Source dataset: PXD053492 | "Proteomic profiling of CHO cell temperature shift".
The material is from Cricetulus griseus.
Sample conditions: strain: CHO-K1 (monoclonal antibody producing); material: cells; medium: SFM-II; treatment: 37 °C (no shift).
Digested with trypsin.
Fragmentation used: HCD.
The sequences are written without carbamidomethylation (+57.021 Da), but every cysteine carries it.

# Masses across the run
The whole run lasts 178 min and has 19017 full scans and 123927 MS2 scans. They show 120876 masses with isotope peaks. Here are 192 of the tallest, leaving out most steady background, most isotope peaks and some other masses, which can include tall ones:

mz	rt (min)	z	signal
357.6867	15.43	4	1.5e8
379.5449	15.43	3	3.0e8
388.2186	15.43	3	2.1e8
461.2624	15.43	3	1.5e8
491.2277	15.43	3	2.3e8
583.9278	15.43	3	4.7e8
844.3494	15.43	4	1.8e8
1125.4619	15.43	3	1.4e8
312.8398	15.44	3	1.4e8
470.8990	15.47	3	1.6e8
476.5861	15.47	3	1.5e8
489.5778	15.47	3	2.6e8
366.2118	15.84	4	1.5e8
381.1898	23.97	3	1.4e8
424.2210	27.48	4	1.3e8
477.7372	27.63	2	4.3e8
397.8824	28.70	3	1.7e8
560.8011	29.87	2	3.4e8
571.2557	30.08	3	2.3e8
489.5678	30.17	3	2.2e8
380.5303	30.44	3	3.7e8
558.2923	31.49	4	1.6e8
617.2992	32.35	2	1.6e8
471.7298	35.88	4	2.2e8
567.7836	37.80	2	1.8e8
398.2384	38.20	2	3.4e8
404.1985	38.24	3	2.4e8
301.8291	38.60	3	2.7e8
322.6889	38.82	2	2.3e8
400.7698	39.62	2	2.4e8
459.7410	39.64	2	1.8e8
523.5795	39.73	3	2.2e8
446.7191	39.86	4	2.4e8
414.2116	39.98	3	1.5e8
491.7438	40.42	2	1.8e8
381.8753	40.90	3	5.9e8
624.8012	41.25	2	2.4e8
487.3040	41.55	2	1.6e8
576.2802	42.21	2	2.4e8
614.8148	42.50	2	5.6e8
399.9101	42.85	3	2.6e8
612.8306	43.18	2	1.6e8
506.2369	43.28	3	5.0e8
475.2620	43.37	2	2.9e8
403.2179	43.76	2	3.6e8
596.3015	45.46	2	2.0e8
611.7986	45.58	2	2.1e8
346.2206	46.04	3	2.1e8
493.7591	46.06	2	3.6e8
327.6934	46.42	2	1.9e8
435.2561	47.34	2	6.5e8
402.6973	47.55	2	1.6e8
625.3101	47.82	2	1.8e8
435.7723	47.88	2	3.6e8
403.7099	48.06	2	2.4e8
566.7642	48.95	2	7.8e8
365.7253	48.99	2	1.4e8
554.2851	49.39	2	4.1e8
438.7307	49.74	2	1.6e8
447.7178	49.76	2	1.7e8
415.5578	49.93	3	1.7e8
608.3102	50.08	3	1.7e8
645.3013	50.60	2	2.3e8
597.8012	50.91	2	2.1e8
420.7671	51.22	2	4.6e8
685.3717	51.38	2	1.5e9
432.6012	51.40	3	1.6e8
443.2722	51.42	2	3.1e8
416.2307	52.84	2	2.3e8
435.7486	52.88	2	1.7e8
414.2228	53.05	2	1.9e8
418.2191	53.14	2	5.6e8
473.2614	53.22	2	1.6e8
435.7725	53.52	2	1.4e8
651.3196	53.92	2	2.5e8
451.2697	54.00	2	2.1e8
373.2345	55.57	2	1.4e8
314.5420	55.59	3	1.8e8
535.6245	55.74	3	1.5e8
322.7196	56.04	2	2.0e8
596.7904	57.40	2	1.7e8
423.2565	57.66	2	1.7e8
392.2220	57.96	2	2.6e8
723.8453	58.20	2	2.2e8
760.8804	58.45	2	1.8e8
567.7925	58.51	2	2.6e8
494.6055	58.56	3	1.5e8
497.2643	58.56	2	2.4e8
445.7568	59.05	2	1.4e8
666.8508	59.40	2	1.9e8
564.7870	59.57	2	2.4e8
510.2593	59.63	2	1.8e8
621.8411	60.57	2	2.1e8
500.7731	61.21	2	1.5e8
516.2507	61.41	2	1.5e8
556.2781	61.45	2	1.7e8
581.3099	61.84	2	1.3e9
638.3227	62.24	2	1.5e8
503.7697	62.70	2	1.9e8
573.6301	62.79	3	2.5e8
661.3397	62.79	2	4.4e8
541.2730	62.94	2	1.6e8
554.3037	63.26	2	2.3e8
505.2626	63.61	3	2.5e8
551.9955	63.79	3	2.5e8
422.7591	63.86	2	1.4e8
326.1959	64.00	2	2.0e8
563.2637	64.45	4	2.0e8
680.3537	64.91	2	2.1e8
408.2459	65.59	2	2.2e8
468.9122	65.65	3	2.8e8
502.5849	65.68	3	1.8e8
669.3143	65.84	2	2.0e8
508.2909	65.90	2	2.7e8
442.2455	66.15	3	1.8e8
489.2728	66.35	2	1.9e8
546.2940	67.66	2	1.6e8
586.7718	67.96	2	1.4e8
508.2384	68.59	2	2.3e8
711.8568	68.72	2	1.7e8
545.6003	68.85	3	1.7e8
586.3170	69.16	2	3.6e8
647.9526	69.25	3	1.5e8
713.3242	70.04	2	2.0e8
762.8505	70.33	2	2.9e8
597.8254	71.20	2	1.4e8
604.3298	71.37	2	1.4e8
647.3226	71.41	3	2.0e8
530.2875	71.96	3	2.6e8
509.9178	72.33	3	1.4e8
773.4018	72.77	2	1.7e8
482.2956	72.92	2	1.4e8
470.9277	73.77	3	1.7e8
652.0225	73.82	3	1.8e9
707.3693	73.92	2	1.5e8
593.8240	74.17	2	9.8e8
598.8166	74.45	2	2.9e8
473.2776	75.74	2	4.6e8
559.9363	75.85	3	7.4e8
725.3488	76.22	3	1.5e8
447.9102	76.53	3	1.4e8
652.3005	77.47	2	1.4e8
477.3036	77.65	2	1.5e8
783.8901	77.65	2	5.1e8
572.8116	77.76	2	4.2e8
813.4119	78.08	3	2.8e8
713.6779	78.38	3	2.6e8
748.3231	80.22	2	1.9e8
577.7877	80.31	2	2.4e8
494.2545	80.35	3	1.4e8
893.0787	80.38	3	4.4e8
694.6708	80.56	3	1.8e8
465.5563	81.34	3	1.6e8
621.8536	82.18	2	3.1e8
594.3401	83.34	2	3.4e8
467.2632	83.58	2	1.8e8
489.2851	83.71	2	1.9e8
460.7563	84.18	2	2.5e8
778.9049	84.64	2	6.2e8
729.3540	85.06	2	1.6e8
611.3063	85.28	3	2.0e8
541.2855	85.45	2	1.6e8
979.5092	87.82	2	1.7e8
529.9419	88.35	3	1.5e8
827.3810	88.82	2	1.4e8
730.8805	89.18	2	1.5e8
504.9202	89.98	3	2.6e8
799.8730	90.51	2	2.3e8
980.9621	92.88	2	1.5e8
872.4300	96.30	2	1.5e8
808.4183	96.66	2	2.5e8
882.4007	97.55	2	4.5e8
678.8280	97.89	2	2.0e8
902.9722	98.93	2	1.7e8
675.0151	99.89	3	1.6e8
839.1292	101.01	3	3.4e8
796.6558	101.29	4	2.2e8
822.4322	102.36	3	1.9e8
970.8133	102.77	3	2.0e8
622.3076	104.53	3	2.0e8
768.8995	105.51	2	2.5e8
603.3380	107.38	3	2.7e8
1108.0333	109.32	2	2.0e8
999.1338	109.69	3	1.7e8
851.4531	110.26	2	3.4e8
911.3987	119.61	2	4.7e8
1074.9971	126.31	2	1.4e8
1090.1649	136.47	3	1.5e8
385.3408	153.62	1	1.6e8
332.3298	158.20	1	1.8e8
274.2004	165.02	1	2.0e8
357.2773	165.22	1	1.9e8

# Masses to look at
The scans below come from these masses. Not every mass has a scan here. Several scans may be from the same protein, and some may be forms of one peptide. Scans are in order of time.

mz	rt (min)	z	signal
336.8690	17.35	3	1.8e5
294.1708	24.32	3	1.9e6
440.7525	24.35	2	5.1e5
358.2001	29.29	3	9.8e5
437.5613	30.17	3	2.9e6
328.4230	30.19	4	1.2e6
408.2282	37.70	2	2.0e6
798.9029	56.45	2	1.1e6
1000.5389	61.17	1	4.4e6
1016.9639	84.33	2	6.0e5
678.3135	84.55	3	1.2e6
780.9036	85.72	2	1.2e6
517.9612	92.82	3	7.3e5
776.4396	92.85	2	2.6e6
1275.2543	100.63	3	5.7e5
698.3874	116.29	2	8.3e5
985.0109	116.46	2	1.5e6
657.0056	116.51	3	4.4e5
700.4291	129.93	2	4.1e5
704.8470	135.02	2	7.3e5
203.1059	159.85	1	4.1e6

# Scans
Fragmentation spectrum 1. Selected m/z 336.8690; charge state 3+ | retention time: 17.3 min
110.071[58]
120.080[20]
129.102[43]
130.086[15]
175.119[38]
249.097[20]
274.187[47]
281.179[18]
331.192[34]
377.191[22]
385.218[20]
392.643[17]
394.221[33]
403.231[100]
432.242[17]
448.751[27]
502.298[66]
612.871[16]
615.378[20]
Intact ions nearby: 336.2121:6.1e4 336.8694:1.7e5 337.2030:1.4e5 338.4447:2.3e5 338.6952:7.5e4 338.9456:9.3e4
Candidates, best first: {"KQHLVEVR": 0.99}
Protein: Cytoplasmic dynein 1 heavy chain 1 (Dync1h1, A0A8C2QIZ6)
Annotation: y3 = 403.231, y4 = 502.298, imm. H = 110.071, y2 = 274.187, y1 = 175.119, parent-NH3+++ = 331.192, b3 = 394.221, b3-NH3 = 377.191, y5 = 615.378, b2-H2O++ = 120.080, y3-H2O = 385.218, y7-NH3++ = 432.242

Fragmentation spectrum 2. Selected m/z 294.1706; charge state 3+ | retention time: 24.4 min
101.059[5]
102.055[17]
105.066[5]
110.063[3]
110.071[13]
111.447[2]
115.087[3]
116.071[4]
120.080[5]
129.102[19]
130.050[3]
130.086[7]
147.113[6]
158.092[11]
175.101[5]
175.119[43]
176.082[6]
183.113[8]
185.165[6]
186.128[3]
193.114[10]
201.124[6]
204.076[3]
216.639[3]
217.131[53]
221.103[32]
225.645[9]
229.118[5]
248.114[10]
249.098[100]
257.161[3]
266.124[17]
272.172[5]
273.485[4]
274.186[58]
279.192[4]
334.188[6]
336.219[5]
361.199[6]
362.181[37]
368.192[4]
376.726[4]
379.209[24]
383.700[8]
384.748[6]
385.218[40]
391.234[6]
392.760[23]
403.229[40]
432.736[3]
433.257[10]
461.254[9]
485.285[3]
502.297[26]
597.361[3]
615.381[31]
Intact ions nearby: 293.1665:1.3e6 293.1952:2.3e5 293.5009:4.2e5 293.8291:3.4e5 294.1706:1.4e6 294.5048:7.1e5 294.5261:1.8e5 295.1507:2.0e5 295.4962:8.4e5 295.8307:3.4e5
Compared with scan 1, this peptide measures about 128.10 Da lighter. Recurring here: scan 1's y1, y2, y3, y4 and y5. Shifted by that mass: scan 1's b3 to 266.124 (b2 here).
Candidates, best first: {"QHLVEVR": 0.99}
Protein: Cytoplasmic dynein 1 heavy chain 1 (Dync1h1, A0A8C2QIZ6)
Annotation: b2-NH3 = 249.098, y2 = 274.186, y1 = 175.119, y3 = 403.229, y3-H2O = 385.218, b3-NH3 = 362.181, y5 = 615.381, y4 = 502.297, b3 = 379.209, imm. E = 102.055, b2 = 266.124, imm. H = 110.071, y1-NH3 = 158.092, y3-H2O++ = 193.114, b2-H2O = 248.114, b4-NH3 = 461.254, internal-VE-CO = 201.124, b3-H2O = 361.199, internal-VE = 229.118, y6++ = 376.726, y2-NH3 = 257.161

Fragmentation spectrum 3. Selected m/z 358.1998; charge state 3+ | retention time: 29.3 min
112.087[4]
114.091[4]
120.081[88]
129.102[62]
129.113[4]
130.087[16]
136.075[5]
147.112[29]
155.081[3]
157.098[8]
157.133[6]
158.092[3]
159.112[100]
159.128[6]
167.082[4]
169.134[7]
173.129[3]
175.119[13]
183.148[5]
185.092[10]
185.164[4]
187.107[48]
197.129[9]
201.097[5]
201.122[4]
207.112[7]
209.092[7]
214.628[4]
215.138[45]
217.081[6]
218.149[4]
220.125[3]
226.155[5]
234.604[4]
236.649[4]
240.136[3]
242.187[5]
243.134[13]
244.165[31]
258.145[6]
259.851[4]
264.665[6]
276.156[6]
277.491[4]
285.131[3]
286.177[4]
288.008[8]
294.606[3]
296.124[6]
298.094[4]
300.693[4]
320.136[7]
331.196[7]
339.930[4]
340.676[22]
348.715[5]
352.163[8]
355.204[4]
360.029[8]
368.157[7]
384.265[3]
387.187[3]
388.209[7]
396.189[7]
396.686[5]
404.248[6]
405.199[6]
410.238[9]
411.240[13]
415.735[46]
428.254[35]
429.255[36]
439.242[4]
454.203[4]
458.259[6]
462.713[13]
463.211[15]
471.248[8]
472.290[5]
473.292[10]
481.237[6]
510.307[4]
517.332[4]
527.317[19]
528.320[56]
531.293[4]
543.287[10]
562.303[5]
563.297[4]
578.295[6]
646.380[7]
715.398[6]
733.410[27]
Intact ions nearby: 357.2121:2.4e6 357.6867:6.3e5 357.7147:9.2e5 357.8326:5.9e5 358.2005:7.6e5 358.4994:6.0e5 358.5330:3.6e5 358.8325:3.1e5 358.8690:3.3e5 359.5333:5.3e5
Candidates, best first: {"LEPSELKEK": 0.99}
Protein: Serine/arginine repetitive matrix protein 2 (I79_022432, G3IFB0)
Annotation: y1-H2O = 129.102, y7++ = 415.735, a2 = 215.138, y1 = 147.112, y6 = 733.410, y1-NH3 = 130.087, b2 = 243.134, y8-H2O++ = 471.248, y5 = 646.380, y2-H2O = 258.145, y6-H2O = 715.398, y3 = 404.248, y2 = 276.156, y7+++ = 277.491, y4 = 517.332

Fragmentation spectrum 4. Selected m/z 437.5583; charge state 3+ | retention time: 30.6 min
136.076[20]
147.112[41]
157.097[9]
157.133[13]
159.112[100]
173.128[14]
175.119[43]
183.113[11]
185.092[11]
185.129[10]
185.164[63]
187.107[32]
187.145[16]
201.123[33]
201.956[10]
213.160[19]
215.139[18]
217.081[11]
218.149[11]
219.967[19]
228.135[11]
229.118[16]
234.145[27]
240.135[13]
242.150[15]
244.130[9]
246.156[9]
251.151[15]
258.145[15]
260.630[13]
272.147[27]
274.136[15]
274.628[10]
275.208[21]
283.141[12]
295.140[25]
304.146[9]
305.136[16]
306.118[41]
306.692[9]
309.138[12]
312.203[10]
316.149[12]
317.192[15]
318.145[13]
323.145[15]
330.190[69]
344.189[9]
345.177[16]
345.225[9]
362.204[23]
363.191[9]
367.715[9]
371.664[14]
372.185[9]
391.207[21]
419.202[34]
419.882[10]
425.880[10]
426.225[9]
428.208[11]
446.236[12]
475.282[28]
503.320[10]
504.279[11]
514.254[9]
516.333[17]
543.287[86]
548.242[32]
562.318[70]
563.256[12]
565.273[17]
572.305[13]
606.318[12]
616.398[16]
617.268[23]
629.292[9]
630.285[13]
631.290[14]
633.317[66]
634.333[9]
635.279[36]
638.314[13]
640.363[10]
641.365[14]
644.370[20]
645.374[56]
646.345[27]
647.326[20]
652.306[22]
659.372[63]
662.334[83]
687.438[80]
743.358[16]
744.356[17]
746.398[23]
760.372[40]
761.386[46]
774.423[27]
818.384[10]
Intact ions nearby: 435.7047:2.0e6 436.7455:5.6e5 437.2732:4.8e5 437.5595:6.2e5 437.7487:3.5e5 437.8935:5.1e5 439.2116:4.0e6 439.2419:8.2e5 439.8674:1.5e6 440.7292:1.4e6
Candidates, best first: {"QGHLESPSLQSK": 0.99}
Protein: Serine/arginine repetitive matrix protein 2 (I79_022432, G3IFB0)
Annotation: y5 = 562.318, y6++ = 330.190, y6 = 659.372, y1 = 147.112, b3-NH3 = 306.118, b6-NH3 = 635.279, b4-NH3 = 419.202, b5-NH3 = 548.242, y4 = 475.282, y2 = 234.145, y3 = 362.204, y7 = 746.398, b6 = 652.306, b5 = 565.273, y3-NH3 = 345.177, b3-H2O = 305.136, b3 = 323.145, b5-H2O++ = 274.136, y6-H2O = 641.365, b6-NH3++ = 318.145, b5++ = 283.141, b8-H2O = 818.384, b5-NH3++ = 274.628, y3-H2O = 344.189

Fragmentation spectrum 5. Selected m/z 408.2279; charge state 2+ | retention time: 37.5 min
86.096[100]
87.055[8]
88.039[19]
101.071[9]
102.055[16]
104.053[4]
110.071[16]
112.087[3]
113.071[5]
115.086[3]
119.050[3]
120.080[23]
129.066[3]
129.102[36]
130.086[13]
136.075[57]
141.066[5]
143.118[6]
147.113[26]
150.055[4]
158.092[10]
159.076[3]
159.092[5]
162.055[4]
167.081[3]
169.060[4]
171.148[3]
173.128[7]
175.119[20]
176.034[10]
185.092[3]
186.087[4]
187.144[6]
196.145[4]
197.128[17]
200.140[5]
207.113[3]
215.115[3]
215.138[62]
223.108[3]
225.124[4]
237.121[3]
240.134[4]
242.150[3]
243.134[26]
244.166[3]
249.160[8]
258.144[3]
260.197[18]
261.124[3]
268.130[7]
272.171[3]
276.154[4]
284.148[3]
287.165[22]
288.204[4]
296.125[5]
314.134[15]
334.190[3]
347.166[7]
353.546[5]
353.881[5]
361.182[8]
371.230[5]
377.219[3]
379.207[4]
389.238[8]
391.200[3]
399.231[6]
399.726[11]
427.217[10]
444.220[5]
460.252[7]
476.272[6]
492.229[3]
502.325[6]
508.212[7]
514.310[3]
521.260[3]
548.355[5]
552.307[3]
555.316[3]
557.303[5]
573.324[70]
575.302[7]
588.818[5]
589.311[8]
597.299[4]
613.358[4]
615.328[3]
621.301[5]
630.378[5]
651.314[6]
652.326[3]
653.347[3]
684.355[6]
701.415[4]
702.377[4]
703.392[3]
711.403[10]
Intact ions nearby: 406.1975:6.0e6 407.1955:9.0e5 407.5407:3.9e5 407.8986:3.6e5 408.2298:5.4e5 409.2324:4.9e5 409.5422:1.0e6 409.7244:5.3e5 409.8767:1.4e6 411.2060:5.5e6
Compared with scan 3, the neutral mass is about 257.14 Da lighter. The peaks in common include scan 3's b2 and y1. Moved by the same mass, divided by the ion's charge: that scan's y4 to 260.197 (y2 here), y5 to 389.238 (y3 here), y6 to 476.272 (y4 here), y7++ to 287.165 (y5++ here).
Candidates, best first: {"LEPSELK": 0.99}
Protein: Serine/arginine repetitive matrix protein 2 (I79_022432, G3IFB0)
Annotation: imm. L/I = 86.096, y5 = 573.324, a2 = 215.138, y1-H2O = 129.102, y1 = 147.113, b2 = 243.134, y5++ = 287.165, y2 = 260.197, imm. E = 102.055, internal-EPS = 314.134, y1-NH3 = 130.086, b4 = 427.217, y3 = 389.238, y6-H2O = 684.355, y4 = 476.272, internal-EPS-H2O = 296.125, y3-H2O = 371.230, b2-H2O = 225.124, y5-H2O = 555.316, internal-PS = 185.092, internal-PS-H2O = 167.081

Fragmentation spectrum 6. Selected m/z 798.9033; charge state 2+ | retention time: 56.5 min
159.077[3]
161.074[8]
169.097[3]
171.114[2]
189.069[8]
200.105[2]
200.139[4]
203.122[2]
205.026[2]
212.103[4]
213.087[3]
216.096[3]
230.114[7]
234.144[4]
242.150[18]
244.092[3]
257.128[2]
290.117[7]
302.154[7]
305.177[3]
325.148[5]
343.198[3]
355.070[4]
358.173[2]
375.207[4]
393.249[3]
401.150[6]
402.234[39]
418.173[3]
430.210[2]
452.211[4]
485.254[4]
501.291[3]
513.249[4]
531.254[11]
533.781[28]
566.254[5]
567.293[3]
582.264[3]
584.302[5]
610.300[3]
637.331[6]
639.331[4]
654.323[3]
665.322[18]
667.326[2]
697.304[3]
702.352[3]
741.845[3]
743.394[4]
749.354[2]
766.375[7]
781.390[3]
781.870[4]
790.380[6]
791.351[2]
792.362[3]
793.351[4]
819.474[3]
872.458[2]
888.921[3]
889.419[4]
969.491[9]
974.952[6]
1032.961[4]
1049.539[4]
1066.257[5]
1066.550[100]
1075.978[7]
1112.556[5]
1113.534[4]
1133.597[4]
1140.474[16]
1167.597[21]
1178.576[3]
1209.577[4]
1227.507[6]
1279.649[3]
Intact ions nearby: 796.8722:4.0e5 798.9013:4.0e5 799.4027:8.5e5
Candidates, best first: {"GMLQTPPEQNVPASK": 0.99}
Protein: Serine/arginine repetitive matrix protein 2 (I79_022432, G3IFB0)
Annotation: y10 = 1066.550, y4 = 402.234, y10++ = 533.781, y11 = 1167.597, internal-LQ = 242.150, internal-PPEQNV = 665.322, b5 = 531.254, y9 = 969.491, a2 = 161.074, b2 = 189.069, b3 = 302.154, internal-QT = 230.114, parent-NH3++ = 790.380, internal-PPEQN = 566.254, y11++ = 584.302, y2 = 234.144, y7 = 743.394, y10-NH3 = 1049.539, internal-QT-H2O = 212.103, internal-PPEQ = 452.211, y12-H2O++ = 639.331, b5-H2O = 513.249, y9++ = 485.254, internal-LQT = 343.198, b6-H2O = 610.300, y3 = 305.177, internal-AS = 159.077, internal-PA = 169.097, y8 = 872.458, b4 = 430.210

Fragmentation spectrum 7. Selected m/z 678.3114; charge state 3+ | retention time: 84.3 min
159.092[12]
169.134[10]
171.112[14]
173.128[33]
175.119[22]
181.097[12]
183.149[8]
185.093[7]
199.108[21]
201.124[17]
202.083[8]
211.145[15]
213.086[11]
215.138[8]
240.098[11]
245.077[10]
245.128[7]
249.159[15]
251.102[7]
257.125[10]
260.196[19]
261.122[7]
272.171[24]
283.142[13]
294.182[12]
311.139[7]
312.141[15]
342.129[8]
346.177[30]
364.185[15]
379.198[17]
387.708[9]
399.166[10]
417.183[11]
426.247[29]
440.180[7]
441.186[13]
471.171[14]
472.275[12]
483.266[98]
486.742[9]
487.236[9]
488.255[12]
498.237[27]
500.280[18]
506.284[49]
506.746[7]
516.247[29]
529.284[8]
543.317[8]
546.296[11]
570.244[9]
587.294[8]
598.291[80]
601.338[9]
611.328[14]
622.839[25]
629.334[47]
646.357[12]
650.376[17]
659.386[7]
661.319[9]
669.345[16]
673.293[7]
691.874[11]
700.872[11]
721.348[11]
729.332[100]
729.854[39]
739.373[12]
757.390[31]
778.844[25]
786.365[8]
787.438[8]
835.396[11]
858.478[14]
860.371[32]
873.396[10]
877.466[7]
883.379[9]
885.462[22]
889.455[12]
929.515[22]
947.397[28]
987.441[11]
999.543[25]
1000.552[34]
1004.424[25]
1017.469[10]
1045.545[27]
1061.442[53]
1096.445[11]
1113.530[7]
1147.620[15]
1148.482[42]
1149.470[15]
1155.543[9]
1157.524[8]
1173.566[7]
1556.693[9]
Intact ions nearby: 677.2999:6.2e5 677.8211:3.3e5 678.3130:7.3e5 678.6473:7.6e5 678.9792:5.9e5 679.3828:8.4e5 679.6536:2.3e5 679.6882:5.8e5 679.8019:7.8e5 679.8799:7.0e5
Candidates, best first: {"TPMSVLQQSGGSMMDGPGPR": 0.98}
Protein: Serine/arginine repetitive matrix protein 2 (I79_022432, G3IFB0)
Annotation: y7 = 729.332, y5 = 483.266, y6 = 598.291, y11 = 1061.442, b6 = 629.334, y12 = 1148.482, y8 = 860.371, b7 = 757.390, y4 = 426.247, b5 = 516.247, y9 = 947.397, b5-H2O = 498.237, y10 = 1004.424, y2 = 272.171, b8 = 885.462, y1 = 175.119, b2 = 199.108, b3-H2O = 312.141, a2 = 171.112, b6-H2O = 611.328, b7-H2O = 739.373, a5 = 488.255, b2-H2O = 181.097, b4 = 417.183, b4-H2O = 399.166, internal-QQ = 257.125, a6 = 601.338, b12-H2O = 1155.543, internal-SGG = 202.083, b12 = 1173.566

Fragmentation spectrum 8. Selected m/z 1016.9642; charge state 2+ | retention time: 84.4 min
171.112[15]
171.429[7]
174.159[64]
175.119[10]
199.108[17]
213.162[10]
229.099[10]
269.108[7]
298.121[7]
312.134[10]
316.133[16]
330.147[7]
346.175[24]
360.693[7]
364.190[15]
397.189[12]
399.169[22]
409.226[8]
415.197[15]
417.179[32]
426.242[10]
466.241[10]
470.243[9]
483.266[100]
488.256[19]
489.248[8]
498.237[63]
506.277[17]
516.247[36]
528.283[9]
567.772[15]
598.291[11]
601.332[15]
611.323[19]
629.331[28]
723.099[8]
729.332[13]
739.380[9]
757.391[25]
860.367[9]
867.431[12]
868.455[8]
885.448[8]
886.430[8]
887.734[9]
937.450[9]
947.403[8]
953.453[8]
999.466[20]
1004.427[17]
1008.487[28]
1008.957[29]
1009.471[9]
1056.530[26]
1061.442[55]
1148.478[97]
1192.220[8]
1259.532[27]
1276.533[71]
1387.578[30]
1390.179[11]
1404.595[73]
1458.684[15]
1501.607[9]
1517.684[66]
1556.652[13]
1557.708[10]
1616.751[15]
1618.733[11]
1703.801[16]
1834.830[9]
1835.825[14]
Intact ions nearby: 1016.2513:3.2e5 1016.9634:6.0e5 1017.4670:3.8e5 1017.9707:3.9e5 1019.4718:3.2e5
The same neutral mass as scan 7, at another charge and at about the same time. Recurring here: scan 7's y5, y6, y7, y8, y9, y10, y11 and y12.
Candidates, best first: {"TPMSVLQQSGGSMMDGPGPR": 0.99}
Protein: Serine/arginine repetitive matrix protein 2 (I79_022432, G3IFB0)
Annotation: y5 = 483.266, y12 = 1148.478, y14 = 1404.595, y13 = 1276.533, y15 = 1517.684, b5-H2O = 498.237, y11 = 1061.442, b5 = 516.247, b4 = 417.179, y14-NH3 = 1387.578, b6 = 629.331, b7 = 757.391, b4-H2O = 399.169, b6-H2O = 611.323, y10 = 1004.427, b2 = 199.108, internal-PMS = 316.133, y16 = 1616.751, a2 = 171.112, a6 = 601.332, internal-PMSV = 415.197, y18 isotope = 1835.825, y7 = 729.332, b8-H2O = 867.431, y6 = 598.291, y1 = 175.119, internal-PM = 229.099, b3-H2O = 312.134, y5-NH3 = 466.241, y4 = 426.242, b7-H2O = 739.380, y8 = 860.367, y18 = 1834.830, internal-PMSVL = 528.283, y9 = 947.403, b8 = 885.448, b3 = 330.147, internal-PMS-H2O = 298.121

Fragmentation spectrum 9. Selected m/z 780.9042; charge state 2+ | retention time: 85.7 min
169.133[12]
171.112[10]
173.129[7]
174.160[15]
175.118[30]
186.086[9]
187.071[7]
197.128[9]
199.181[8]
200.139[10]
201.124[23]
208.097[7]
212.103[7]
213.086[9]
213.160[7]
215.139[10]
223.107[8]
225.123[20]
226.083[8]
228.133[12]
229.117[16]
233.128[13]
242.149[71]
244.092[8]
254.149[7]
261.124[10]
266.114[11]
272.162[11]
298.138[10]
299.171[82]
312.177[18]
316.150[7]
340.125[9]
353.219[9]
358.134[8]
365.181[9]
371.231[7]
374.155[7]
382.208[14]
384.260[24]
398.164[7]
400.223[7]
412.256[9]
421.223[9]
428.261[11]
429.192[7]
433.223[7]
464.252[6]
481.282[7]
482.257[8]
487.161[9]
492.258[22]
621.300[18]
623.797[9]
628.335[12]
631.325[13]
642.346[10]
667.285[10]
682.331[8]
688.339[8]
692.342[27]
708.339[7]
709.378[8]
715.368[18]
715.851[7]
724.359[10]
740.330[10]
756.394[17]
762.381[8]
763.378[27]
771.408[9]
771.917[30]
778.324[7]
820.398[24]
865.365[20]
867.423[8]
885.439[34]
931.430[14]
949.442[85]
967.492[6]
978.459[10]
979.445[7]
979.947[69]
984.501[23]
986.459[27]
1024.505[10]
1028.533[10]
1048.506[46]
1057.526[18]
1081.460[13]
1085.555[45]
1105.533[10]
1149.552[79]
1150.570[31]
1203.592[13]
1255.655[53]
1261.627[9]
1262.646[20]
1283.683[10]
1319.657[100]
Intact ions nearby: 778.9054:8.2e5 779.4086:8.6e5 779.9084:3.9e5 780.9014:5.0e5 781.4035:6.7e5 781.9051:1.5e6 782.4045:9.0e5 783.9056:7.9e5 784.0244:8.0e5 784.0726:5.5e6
Candidates, best first: {"IQGLTVEQAEAVM[Oxidation]R": 0.99}
Protein: Cytoplasmic dynein 1 heavy chain 1 (Dync1h1, A0A8C2QIZ6)
Annotation: y12 = 1319.657, y8 = 949.442, b3 = 299.171, y10 = 1149.552, b2 = 242.149, y12-CH4SO = 1255.655, y9 = 1048.506, y10-CH4SO = 1085.555, y8-CH4SO = 885.439, y1 = 175.118, y6 = 692.342, y7 = 820.398, a4 = 384.260, y4 = 492.258, y11 = 1262.646, b2-NH3 = 225.123, y5 = 621.300, y7-CH4SO = 756.394, y8-H2O = 931.430, y6-CH4SO = 628.335, internal-GLT = 272.162, y4-CH4SO = 428.261, y13++ = 724.359, y3 = 421.223, b4 = 412.256, internal-GLT-H2O = 254.149, y13-NH3++ = 715.851, internal-GLTV = 371.231

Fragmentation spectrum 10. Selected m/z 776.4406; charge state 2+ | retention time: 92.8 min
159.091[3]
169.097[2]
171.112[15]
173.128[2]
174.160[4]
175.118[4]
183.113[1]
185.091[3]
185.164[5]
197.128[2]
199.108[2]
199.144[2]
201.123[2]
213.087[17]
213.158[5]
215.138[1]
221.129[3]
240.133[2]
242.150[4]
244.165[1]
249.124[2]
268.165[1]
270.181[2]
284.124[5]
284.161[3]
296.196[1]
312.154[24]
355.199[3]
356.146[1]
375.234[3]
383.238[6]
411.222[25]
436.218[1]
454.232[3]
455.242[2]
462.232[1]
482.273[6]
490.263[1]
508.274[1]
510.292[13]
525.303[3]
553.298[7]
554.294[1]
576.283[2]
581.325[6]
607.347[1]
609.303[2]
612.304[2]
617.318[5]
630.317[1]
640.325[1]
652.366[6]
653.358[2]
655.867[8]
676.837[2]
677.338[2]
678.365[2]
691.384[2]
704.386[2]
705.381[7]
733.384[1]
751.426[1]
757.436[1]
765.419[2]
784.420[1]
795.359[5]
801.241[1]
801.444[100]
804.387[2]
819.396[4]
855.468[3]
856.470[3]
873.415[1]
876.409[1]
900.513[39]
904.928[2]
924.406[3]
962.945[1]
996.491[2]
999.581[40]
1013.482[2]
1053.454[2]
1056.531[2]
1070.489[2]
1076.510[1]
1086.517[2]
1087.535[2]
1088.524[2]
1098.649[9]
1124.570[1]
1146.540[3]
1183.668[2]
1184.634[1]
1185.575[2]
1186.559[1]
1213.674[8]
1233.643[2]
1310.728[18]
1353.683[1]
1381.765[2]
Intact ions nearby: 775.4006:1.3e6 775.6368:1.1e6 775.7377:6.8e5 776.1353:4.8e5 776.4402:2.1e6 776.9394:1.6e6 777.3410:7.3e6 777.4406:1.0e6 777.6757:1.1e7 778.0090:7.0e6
Candidates, best first: {"VAAPDVVVPTLDTVR": 0.99}
Protein: Cytoplasmic dynein 1 heavy chain 1 (Dync1h1, A0A8C2QIZ6)
Annotation: y7 = 801.444, y9 = 999.581, y8 = 900.513, internal-PDVV = 411.222, internal-PDV = 312.154, y12 = 1310.728, internal-PD = 213.087, b2 = 171.112, internal-PDVVV = 510.292, y10 = 1098.649, y11 = 1213.674, y12++ = 655.867, b6 = 553.298, b7 = 652.366, internal-APD = 284.124, b3 = 242.150, y1 = 175.118, b5 = 454.232, a6 = 525.303, y3 = 375.234, internal-PD-CO = 185.091, internal-TV = 201.123, y6 = 704.386, internal-TV-CO = 173.128, internal-VP = 197.128, internal-PT = 199.108, y13++ = 691.384, y13 = 1381.765, internal-VV = 199.144, internal-AP = 169.097, internal-AAP = 240.133, b5-H2O = 436.218, internal-TL = 215.138, y11++ = 607.347, y4 = 490.263, internal-TV-H2O = 183.113, b8 = 751.426, y7-NH3 = 784.420, internal-VVP = 296.196
Further peaks fit a co-eluting peptide: AFVHWYVGEGMEEGEFSEAR/3 at m/z 777.34, with b4 = 455.242, y4 = 462.232, y7 = 795.359, y8 = 924.406, b10 = 1146.540

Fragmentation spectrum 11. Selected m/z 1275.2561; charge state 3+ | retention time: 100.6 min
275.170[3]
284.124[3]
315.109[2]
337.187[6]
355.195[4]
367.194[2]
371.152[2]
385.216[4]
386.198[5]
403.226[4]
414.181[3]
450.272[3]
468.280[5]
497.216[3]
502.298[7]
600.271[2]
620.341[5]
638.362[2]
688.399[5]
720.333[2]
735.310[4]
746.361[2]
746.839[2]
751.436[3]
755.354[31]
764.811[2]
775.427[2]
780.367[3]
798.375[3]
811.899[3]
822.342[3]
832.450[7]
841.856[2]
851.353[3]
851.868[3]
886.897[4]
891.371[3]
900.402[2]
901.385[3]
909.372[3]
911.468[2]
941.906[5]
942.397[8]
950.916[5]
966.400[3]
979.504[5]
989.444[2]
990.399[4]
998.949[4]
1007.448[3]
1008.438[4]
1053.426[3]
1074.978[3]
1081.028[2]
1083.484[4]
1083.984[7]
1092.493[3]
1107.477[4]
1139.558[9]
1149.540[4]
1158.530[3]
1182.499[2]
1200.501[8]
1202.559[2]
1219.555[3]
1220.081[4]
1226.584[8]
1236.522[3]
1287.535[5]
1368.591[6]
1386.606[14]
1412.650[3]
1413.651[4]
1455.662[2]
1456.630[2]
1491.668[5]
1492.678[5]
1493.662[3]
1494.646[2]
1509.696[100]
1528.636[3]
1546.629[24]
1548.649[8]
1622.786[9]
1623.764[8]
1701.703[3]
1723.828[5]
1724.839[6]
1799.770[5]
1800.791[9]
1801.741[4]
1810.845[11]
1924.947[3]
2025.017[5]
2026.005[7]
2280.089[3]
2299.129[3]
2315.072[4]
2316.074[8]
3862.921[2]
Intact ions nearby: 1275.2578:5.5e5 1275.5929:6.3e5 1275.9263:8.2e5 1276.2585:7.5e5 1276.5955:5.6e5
Candidates, best first: {"SKDSSTESSGSFSVCPGVTLSTLPGESCFGSSVVQQK": 0.99}
Protein: Serine/arginine repetitive matrix protein 2 (I79_022432, G3IFB0)
Annotation: y14 = 1509.696, y14++ = 755.354, b15 = 1546.629, b14 = 1386.606, y17 = 1810.845, y15 = 1622.786, y10 = 1139.558, b19-NH3++ = 942.397, b12 = 1200.501, y11 = 1226.584, b23 isotope = 2316.074, y19 isotope = 2026.005, y8 = 832.450, y4 = 502.298, y16 isotope = 1724.839, b14-H2O = 1368.591, y3-NH3 = 386.198, y19 = 2025.017, y14-NH3 = 1492.678, y9 = 979.504, b19-H2O++ = 941.906, y16 = 1723.828, b13 = 1287.535, b18 = 1799.770, y14-H2O = 1491.668, internal-PGVTL = 468.280, b19++ = 950.916, y6 = 688.399, b23 = 2315.072, b7 = 735.310, b20-NH3++ = 998.949, y3-H2O = 385.216, y13 isotope = 1413.651, internal-PGVT = 355.195, y3 = 403.226, b23-NH3++ = 1149.540, y13 = 1412.650, b8 = 822.342, internal-VCPG = 414.181, b22-H2O++ = 1092.493, b9 = 909.372, b15-H2O = 1528.636, y15++ = 811.899, b9-H2O = 891.371, internal-PGE = 284.124, y2 = 275.170, b10 = 966.400, b11 = 1053.426, b20++ = 1007.448, b12-H2O = 1182.499, y14-H2O++ = 746.361, internal-CPG = 315.109, b18++ = 900.402, b15-H2O++ = 764.811, b17-H2O++ = 841.856, y14-NH3++ = 746.839, y7 = 775.427

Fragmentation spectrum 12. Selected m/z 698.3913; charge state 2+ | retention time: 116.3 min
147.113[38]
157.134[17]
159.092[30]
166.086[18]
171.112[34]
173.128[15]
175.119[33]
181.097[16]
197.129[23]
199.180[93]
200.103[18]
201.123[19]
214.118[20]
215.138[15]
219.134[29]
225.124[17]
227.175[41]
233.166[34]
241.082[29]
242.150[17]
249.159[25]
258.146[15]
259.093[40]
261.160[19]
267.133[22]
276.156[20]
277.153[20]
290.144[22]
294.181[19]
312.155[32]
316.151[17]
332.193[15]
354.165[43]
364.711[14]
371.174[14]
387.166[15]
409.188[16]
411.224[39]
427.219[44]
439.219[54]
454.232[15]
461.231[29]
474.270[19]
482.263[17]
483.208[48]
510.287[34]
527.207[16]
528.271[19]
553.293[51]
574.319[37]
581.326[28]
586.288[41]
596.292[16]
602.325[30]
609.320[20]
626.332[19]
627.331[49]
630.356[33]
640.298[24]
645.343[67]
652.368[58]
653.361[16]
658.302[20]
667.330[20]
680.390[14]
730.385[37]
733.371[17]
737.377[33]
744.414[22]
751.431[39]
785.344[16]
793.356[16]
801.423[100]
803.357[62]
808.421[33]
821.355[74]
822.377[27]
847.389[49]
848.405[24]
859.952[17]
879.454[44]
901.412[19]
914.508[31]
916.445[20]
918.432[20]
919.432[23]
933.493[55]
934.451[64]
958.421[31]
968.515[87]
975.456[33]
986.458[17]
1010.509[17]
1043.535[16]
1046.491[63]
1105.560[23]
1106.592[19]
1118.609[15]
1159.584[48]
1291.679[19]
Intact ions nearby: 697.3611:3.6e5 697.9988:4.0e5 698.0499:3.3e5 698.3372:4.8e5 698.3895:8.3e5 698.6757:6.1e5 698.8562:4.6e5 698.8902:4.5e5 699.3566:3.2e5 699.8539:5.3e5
Relative to scan 10, the neutral mass is about 156.10 Da lighter. Shared peaks include scan 10's b2, b3, b5, b6, b7 and b8. Shifted by that mass: that scan's y3 to 219.134 (y2 here), y7 to 645.343 (y6 here), y8 to 744.414 (y7 here).
Candidates, best first: {"VAAPDVVVPTLDTV": 0.85, "something unlisted": 0.15}
Protein: Cytoplasmic dynein 1 heavy chain 1 (Dync1h1, A0A8C2QIZ6)
Annotation: y6 = 645.343, b7 = 652.368, b6 = 553.293, y6-H2O = 627.331, b8 = 751.431, b2 = 171.112, y2 = 219.134, y7 = 744.414, y2-H2O = 201.123, b3 = 242.150, y3-H2O = 316.151, b5 = 454.232

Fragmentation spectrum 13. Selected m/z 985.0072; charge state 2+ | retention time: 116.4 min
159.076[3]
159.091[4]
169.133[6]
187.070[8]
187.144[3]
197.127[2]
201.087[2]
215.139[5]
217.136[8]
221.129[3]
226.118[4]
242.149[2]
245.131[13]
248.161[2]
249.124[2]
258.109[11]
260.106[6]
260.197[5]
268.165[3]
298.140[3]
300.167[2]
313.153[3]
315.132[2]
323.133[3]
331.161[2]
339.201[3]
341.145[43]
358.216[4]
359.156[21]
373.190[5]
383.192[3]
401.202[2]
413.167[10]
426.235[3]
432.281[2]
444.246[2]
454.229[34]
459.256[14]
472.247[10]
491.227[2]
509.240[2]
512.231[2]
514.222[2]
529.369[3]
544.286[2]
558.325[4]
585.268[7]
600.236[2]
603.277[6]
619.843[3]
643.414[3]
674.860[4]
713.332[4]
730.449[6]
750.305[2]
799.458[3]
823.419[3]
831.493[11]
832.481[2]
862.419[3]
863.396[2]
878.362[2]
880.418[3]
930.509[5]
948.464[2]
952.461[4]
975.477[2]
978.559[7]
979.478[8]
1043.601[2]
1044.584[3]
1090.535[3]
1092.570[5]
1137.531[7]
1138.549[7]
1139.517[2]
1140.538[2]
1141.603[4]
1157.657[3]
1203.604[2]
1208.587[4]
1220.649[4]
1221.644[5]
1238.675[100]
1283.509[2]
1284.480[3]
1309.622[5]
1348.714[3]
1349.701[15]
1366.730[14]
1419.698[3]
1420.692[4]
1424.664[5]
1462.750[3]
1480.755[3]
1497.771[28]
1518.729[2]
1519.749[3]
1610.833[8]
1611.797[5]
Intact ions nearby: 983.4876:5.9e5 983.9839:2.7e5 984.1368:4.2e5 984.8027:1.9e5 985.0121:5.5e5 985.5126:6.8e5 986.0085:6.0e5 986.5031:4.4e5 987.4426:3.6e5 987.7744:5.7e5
Candidates, best first: {"DAATIMQPYFTSNGLVIK": 0.99}
Protein: Cytoplasmic dynein 1 heavy chain 1 (Dync1h1, A0A8C2QIZ6)
Annotation: y11 = 1238.675, b4-H2O = 341.145, b5-H2O = 454.229, y13 = 1497.771, b4 = 359.156, y12-NH3 = 1349.701, y12 = 1366.730, internal-IM = 245.131, b3 = 258.109, y8 = 831.493, b5 = 472.247, internal-IM-CO = 217.136, b2 = 187.070, y14 = 1610.833, b6-H2O = 585.268, y9 = 978.559, b6 = 603.277, internal-MQ = 260.106, y7 = 730.449, y11-NH3 = 1221.644, internal-IMQ = 373.190, internal-TI = 215.139, y2 = 260.197, b7-H2O = 713.332, internal-QP = 226.118, y10 = 1141.603, y12-H2O++ = 674.860, y11-H2O = 1220.649, y12-H2O = 1348.714, y13-NH3 = 1480.755, y11++ = 619.843, a2 = 159.076, internal-TI-CO = 187.144, y5 = 529.369, y6 = 643.414, internal-FT-CO = 221.129, internal-FT = 249.124, internal-PYFT = 509.240, a5 = 444.246, internal-TI-H2O = 197.127, a4 = 331.161

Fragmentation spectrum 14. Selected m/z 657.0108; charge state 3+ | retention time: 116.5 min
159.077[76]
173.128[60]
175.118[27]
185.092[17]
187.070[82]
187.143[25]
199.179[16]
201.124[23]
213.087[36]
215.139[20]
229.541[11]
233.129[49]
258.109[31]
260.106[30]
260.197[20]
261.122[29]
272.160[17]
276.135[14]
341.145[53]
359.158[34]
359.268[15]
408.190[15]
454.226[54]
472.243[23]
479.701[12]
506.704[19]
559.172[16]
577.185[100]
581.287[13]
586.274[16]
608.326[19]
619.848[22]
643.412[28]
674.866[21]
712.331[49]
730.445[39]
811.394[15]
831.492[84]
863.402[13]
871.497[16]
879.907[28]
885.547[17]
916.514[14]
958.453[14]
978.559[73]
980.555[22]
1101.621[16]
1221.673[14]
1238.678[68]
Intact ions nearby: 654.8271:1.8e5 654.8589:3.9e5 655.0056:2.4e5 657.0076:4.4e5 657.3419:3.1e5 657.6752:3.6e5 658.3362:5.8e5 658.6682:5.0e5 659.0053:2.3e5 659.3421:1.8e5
Same neutral mass as scan 13, in a different charge state and at about the same time. The peaks in common include scan 13's b5, y2, y6, y7, y8, y9, y11 and y11++.
Candidates, best first: {"DAATIMQPYFTSNGLVIK": 0.90}
Protein: Cytoplasmic dynein 1 heavy chain 1 (Dync1h1, A0A8C2QIZ6)
Annotation: y8 = 831.492, b2 = 187.070, a2 = 159.077, y9 = 978.559, y11 = 1238.678, b5-H2O = 454.226, b4-H2O = 341.145, internal-PY-CO = 233.129, y7 = 730.445, b4 = 359.158, b3 = 258.109, internal-MQ = 260.106, internal-PY = 261.122, y6 = 643.412, internal-TI-CO = 187.143, b5 = 472.243, y11++ = 619.848, y12-H2O++ = 674.866, internal-TI = 215.139, y2 = 260.197, internal-PYF = 408.190, y3 = 359.268, y11-NH3 = 1221.673

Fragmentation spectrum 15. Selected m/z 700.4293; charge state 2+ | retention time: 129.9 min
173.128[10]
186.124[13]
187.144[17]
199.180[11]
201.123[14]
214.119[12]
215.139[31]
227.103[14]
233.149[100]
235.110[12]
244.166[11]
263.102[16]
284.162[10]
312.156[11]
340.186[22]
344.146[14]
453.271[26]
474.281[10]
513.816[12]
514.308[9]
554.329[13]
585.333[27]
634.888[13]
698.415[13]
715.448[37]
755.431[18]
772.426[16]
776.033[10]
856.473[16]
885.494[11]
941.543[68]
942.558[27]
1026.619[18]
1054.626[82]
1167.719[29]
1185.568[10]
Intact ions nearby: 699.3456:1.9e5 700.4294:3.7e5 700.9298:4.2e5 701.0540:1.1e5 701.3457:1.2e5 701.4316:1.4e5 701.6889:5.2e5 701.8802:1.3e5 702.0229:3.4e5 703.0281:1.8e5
Candidates, best first: {"LKVNFLPEIITL": 0.90}
Protein: Cytoplasmic dynein 1 heavy chain 1 (Dync1h1, A0A8C2QIZ6)
Annotation: y2 = 233.149, b9 = 1054.626, b8 = 941.543, b6 = 715.448, y2-H2O = 215.139, b10 = 1167.719, b5-NH3 = 585.333, internal-LPEI = 453.271, internal-LPE = 340.186, internal-PE = 227.103, b6-NH3 = 698.415, internal-VN-CO = 186.124, b11++ = 634.888, internal-VN = 214.119

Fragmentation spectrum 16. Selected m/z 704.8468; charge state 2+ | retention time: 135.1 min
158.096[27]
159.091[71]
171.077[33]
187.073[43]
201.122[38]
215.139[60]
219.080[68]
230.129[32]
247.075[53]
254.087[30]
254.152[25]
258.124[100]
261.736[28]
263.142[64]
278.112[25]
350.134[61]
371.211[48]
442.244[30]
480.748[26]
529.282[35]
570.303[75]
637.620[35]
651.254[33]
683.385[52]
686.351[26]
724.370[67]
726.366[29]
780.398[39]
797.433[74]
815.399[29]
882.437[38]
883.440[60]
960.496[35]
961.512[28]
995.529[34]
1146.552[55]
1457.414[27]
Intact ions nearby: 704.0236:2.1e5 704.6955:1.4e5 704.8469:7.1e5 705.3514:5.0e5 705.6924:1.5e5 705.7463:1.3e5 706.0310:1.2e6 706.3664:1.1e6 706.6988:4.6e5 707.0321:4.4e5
Candidates, best first: {"WAIAQLNYADML": 0.98}
Protein: Cytoplasmic dynein 1 heavy chain 1 (Dync1h1, A0A8C2QIZ6)
Annotation: b2 = 258.124, b5 = 570.303, b7 = 797.433, imm. W = 159.091, internal-DM-CO = 219.080, y2 = 263.142, internal-YAD = 350.134, b10 = 1146.552, internal-DM = 247.075, b6 = 683.385, b3 = 371.211, internal-AD = 187.073, b7-NH3 = 780.398, b8 = 960.496, a2 = 230.129, b4 = 442.244, internal-NY = 278.112

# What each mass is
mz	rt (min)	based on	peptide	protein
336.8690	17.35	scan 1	KQHLVEVR	Dync1h1
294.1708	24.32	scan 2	QHLVEVR	Dync1h1
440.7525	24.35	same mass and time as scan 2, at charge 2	QHLVEVR	Dync1h1
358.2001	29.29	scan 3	LEPSELKEK	Serine/arginine repetitive matrix protein 2 (G3IFB0)
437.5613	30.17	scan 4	QGHLESPSLQSK	Serine/arginine repetitive matrix protein 2 (G3IFB0)
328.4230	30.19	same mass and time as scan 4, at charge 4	QGHLESPSLQSK	Serine/arginine repetitive matrix protein 2 (G3IFB0)
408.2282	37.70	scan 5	LEPSELK	Serine/arginine repetitive matrix protein 2 (G3IFB0)
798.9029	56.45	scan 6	GMLQTPPEQNVPASK	Serine/arginine repetitive matrix protein 2 (G3IFB0)
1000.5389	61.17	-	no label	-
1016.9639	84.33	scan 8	TPMSVLQQSGGSMMDGPGPR	Serine/arginine repetitive matrix protein 2 (G3IFB0)
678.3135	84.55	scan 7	TPMSVLQQSGGSMMDGPGPR	Serine/arginine repetitive matrix protein 2 (G3IFB0)
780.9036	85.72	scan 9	IQGLTVEQAEAVM[Oxidation]R	Dync1h1
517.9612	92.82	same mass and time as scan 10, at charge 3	VAAPDVVVPTLDTVR	Dync1h1
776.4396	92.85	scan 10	VAAPDVVVPTLDTVR	Dync1h1
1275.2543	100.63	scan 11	SKDSSTESSGSFSVCPGVTLSTLPGESCFGSSVVQQK	Serine/arginine repetitive matrix protein 2 (G3IFB0)
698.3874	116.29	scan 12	VAAPDVVVPTLDTV	Dync1h1
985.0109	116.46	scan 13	DAATIMQPYFTSNGLVIK	Dync1h1
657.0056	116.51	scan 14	DAATIMQPYFTSNGLVIK	Dync1h1
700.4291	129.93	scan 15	LKVNFLPEIITL	Dync1h1
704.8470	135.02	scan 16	WAIAQLNYADML	Dync1h1
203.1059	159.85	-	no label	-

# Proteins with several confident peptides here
- Scans 1, 2, 9, 10, 12, 13, 14, 15 and 16: 8 peptides of Cytoplasmic dynein 1 heavy chain 1 (Dync1h1, A0A8C2QIZ6). These scans cover residues 739-750, 2422-2439, 2566-2580, 3305-3312, 3399-3410 and 3928-3941 of its 4650 residues.
- Scans 3, 4, 5, 6, 7, 8 and 11: 6 peptides of Serine/arginine repetitive matrix protein 2 (I79_022432, G3IFB0). These scans cover residues 1005-1019, 1027-1063, 1083-1094, 1164-1172 and 2132-2151 of its 2791 residues.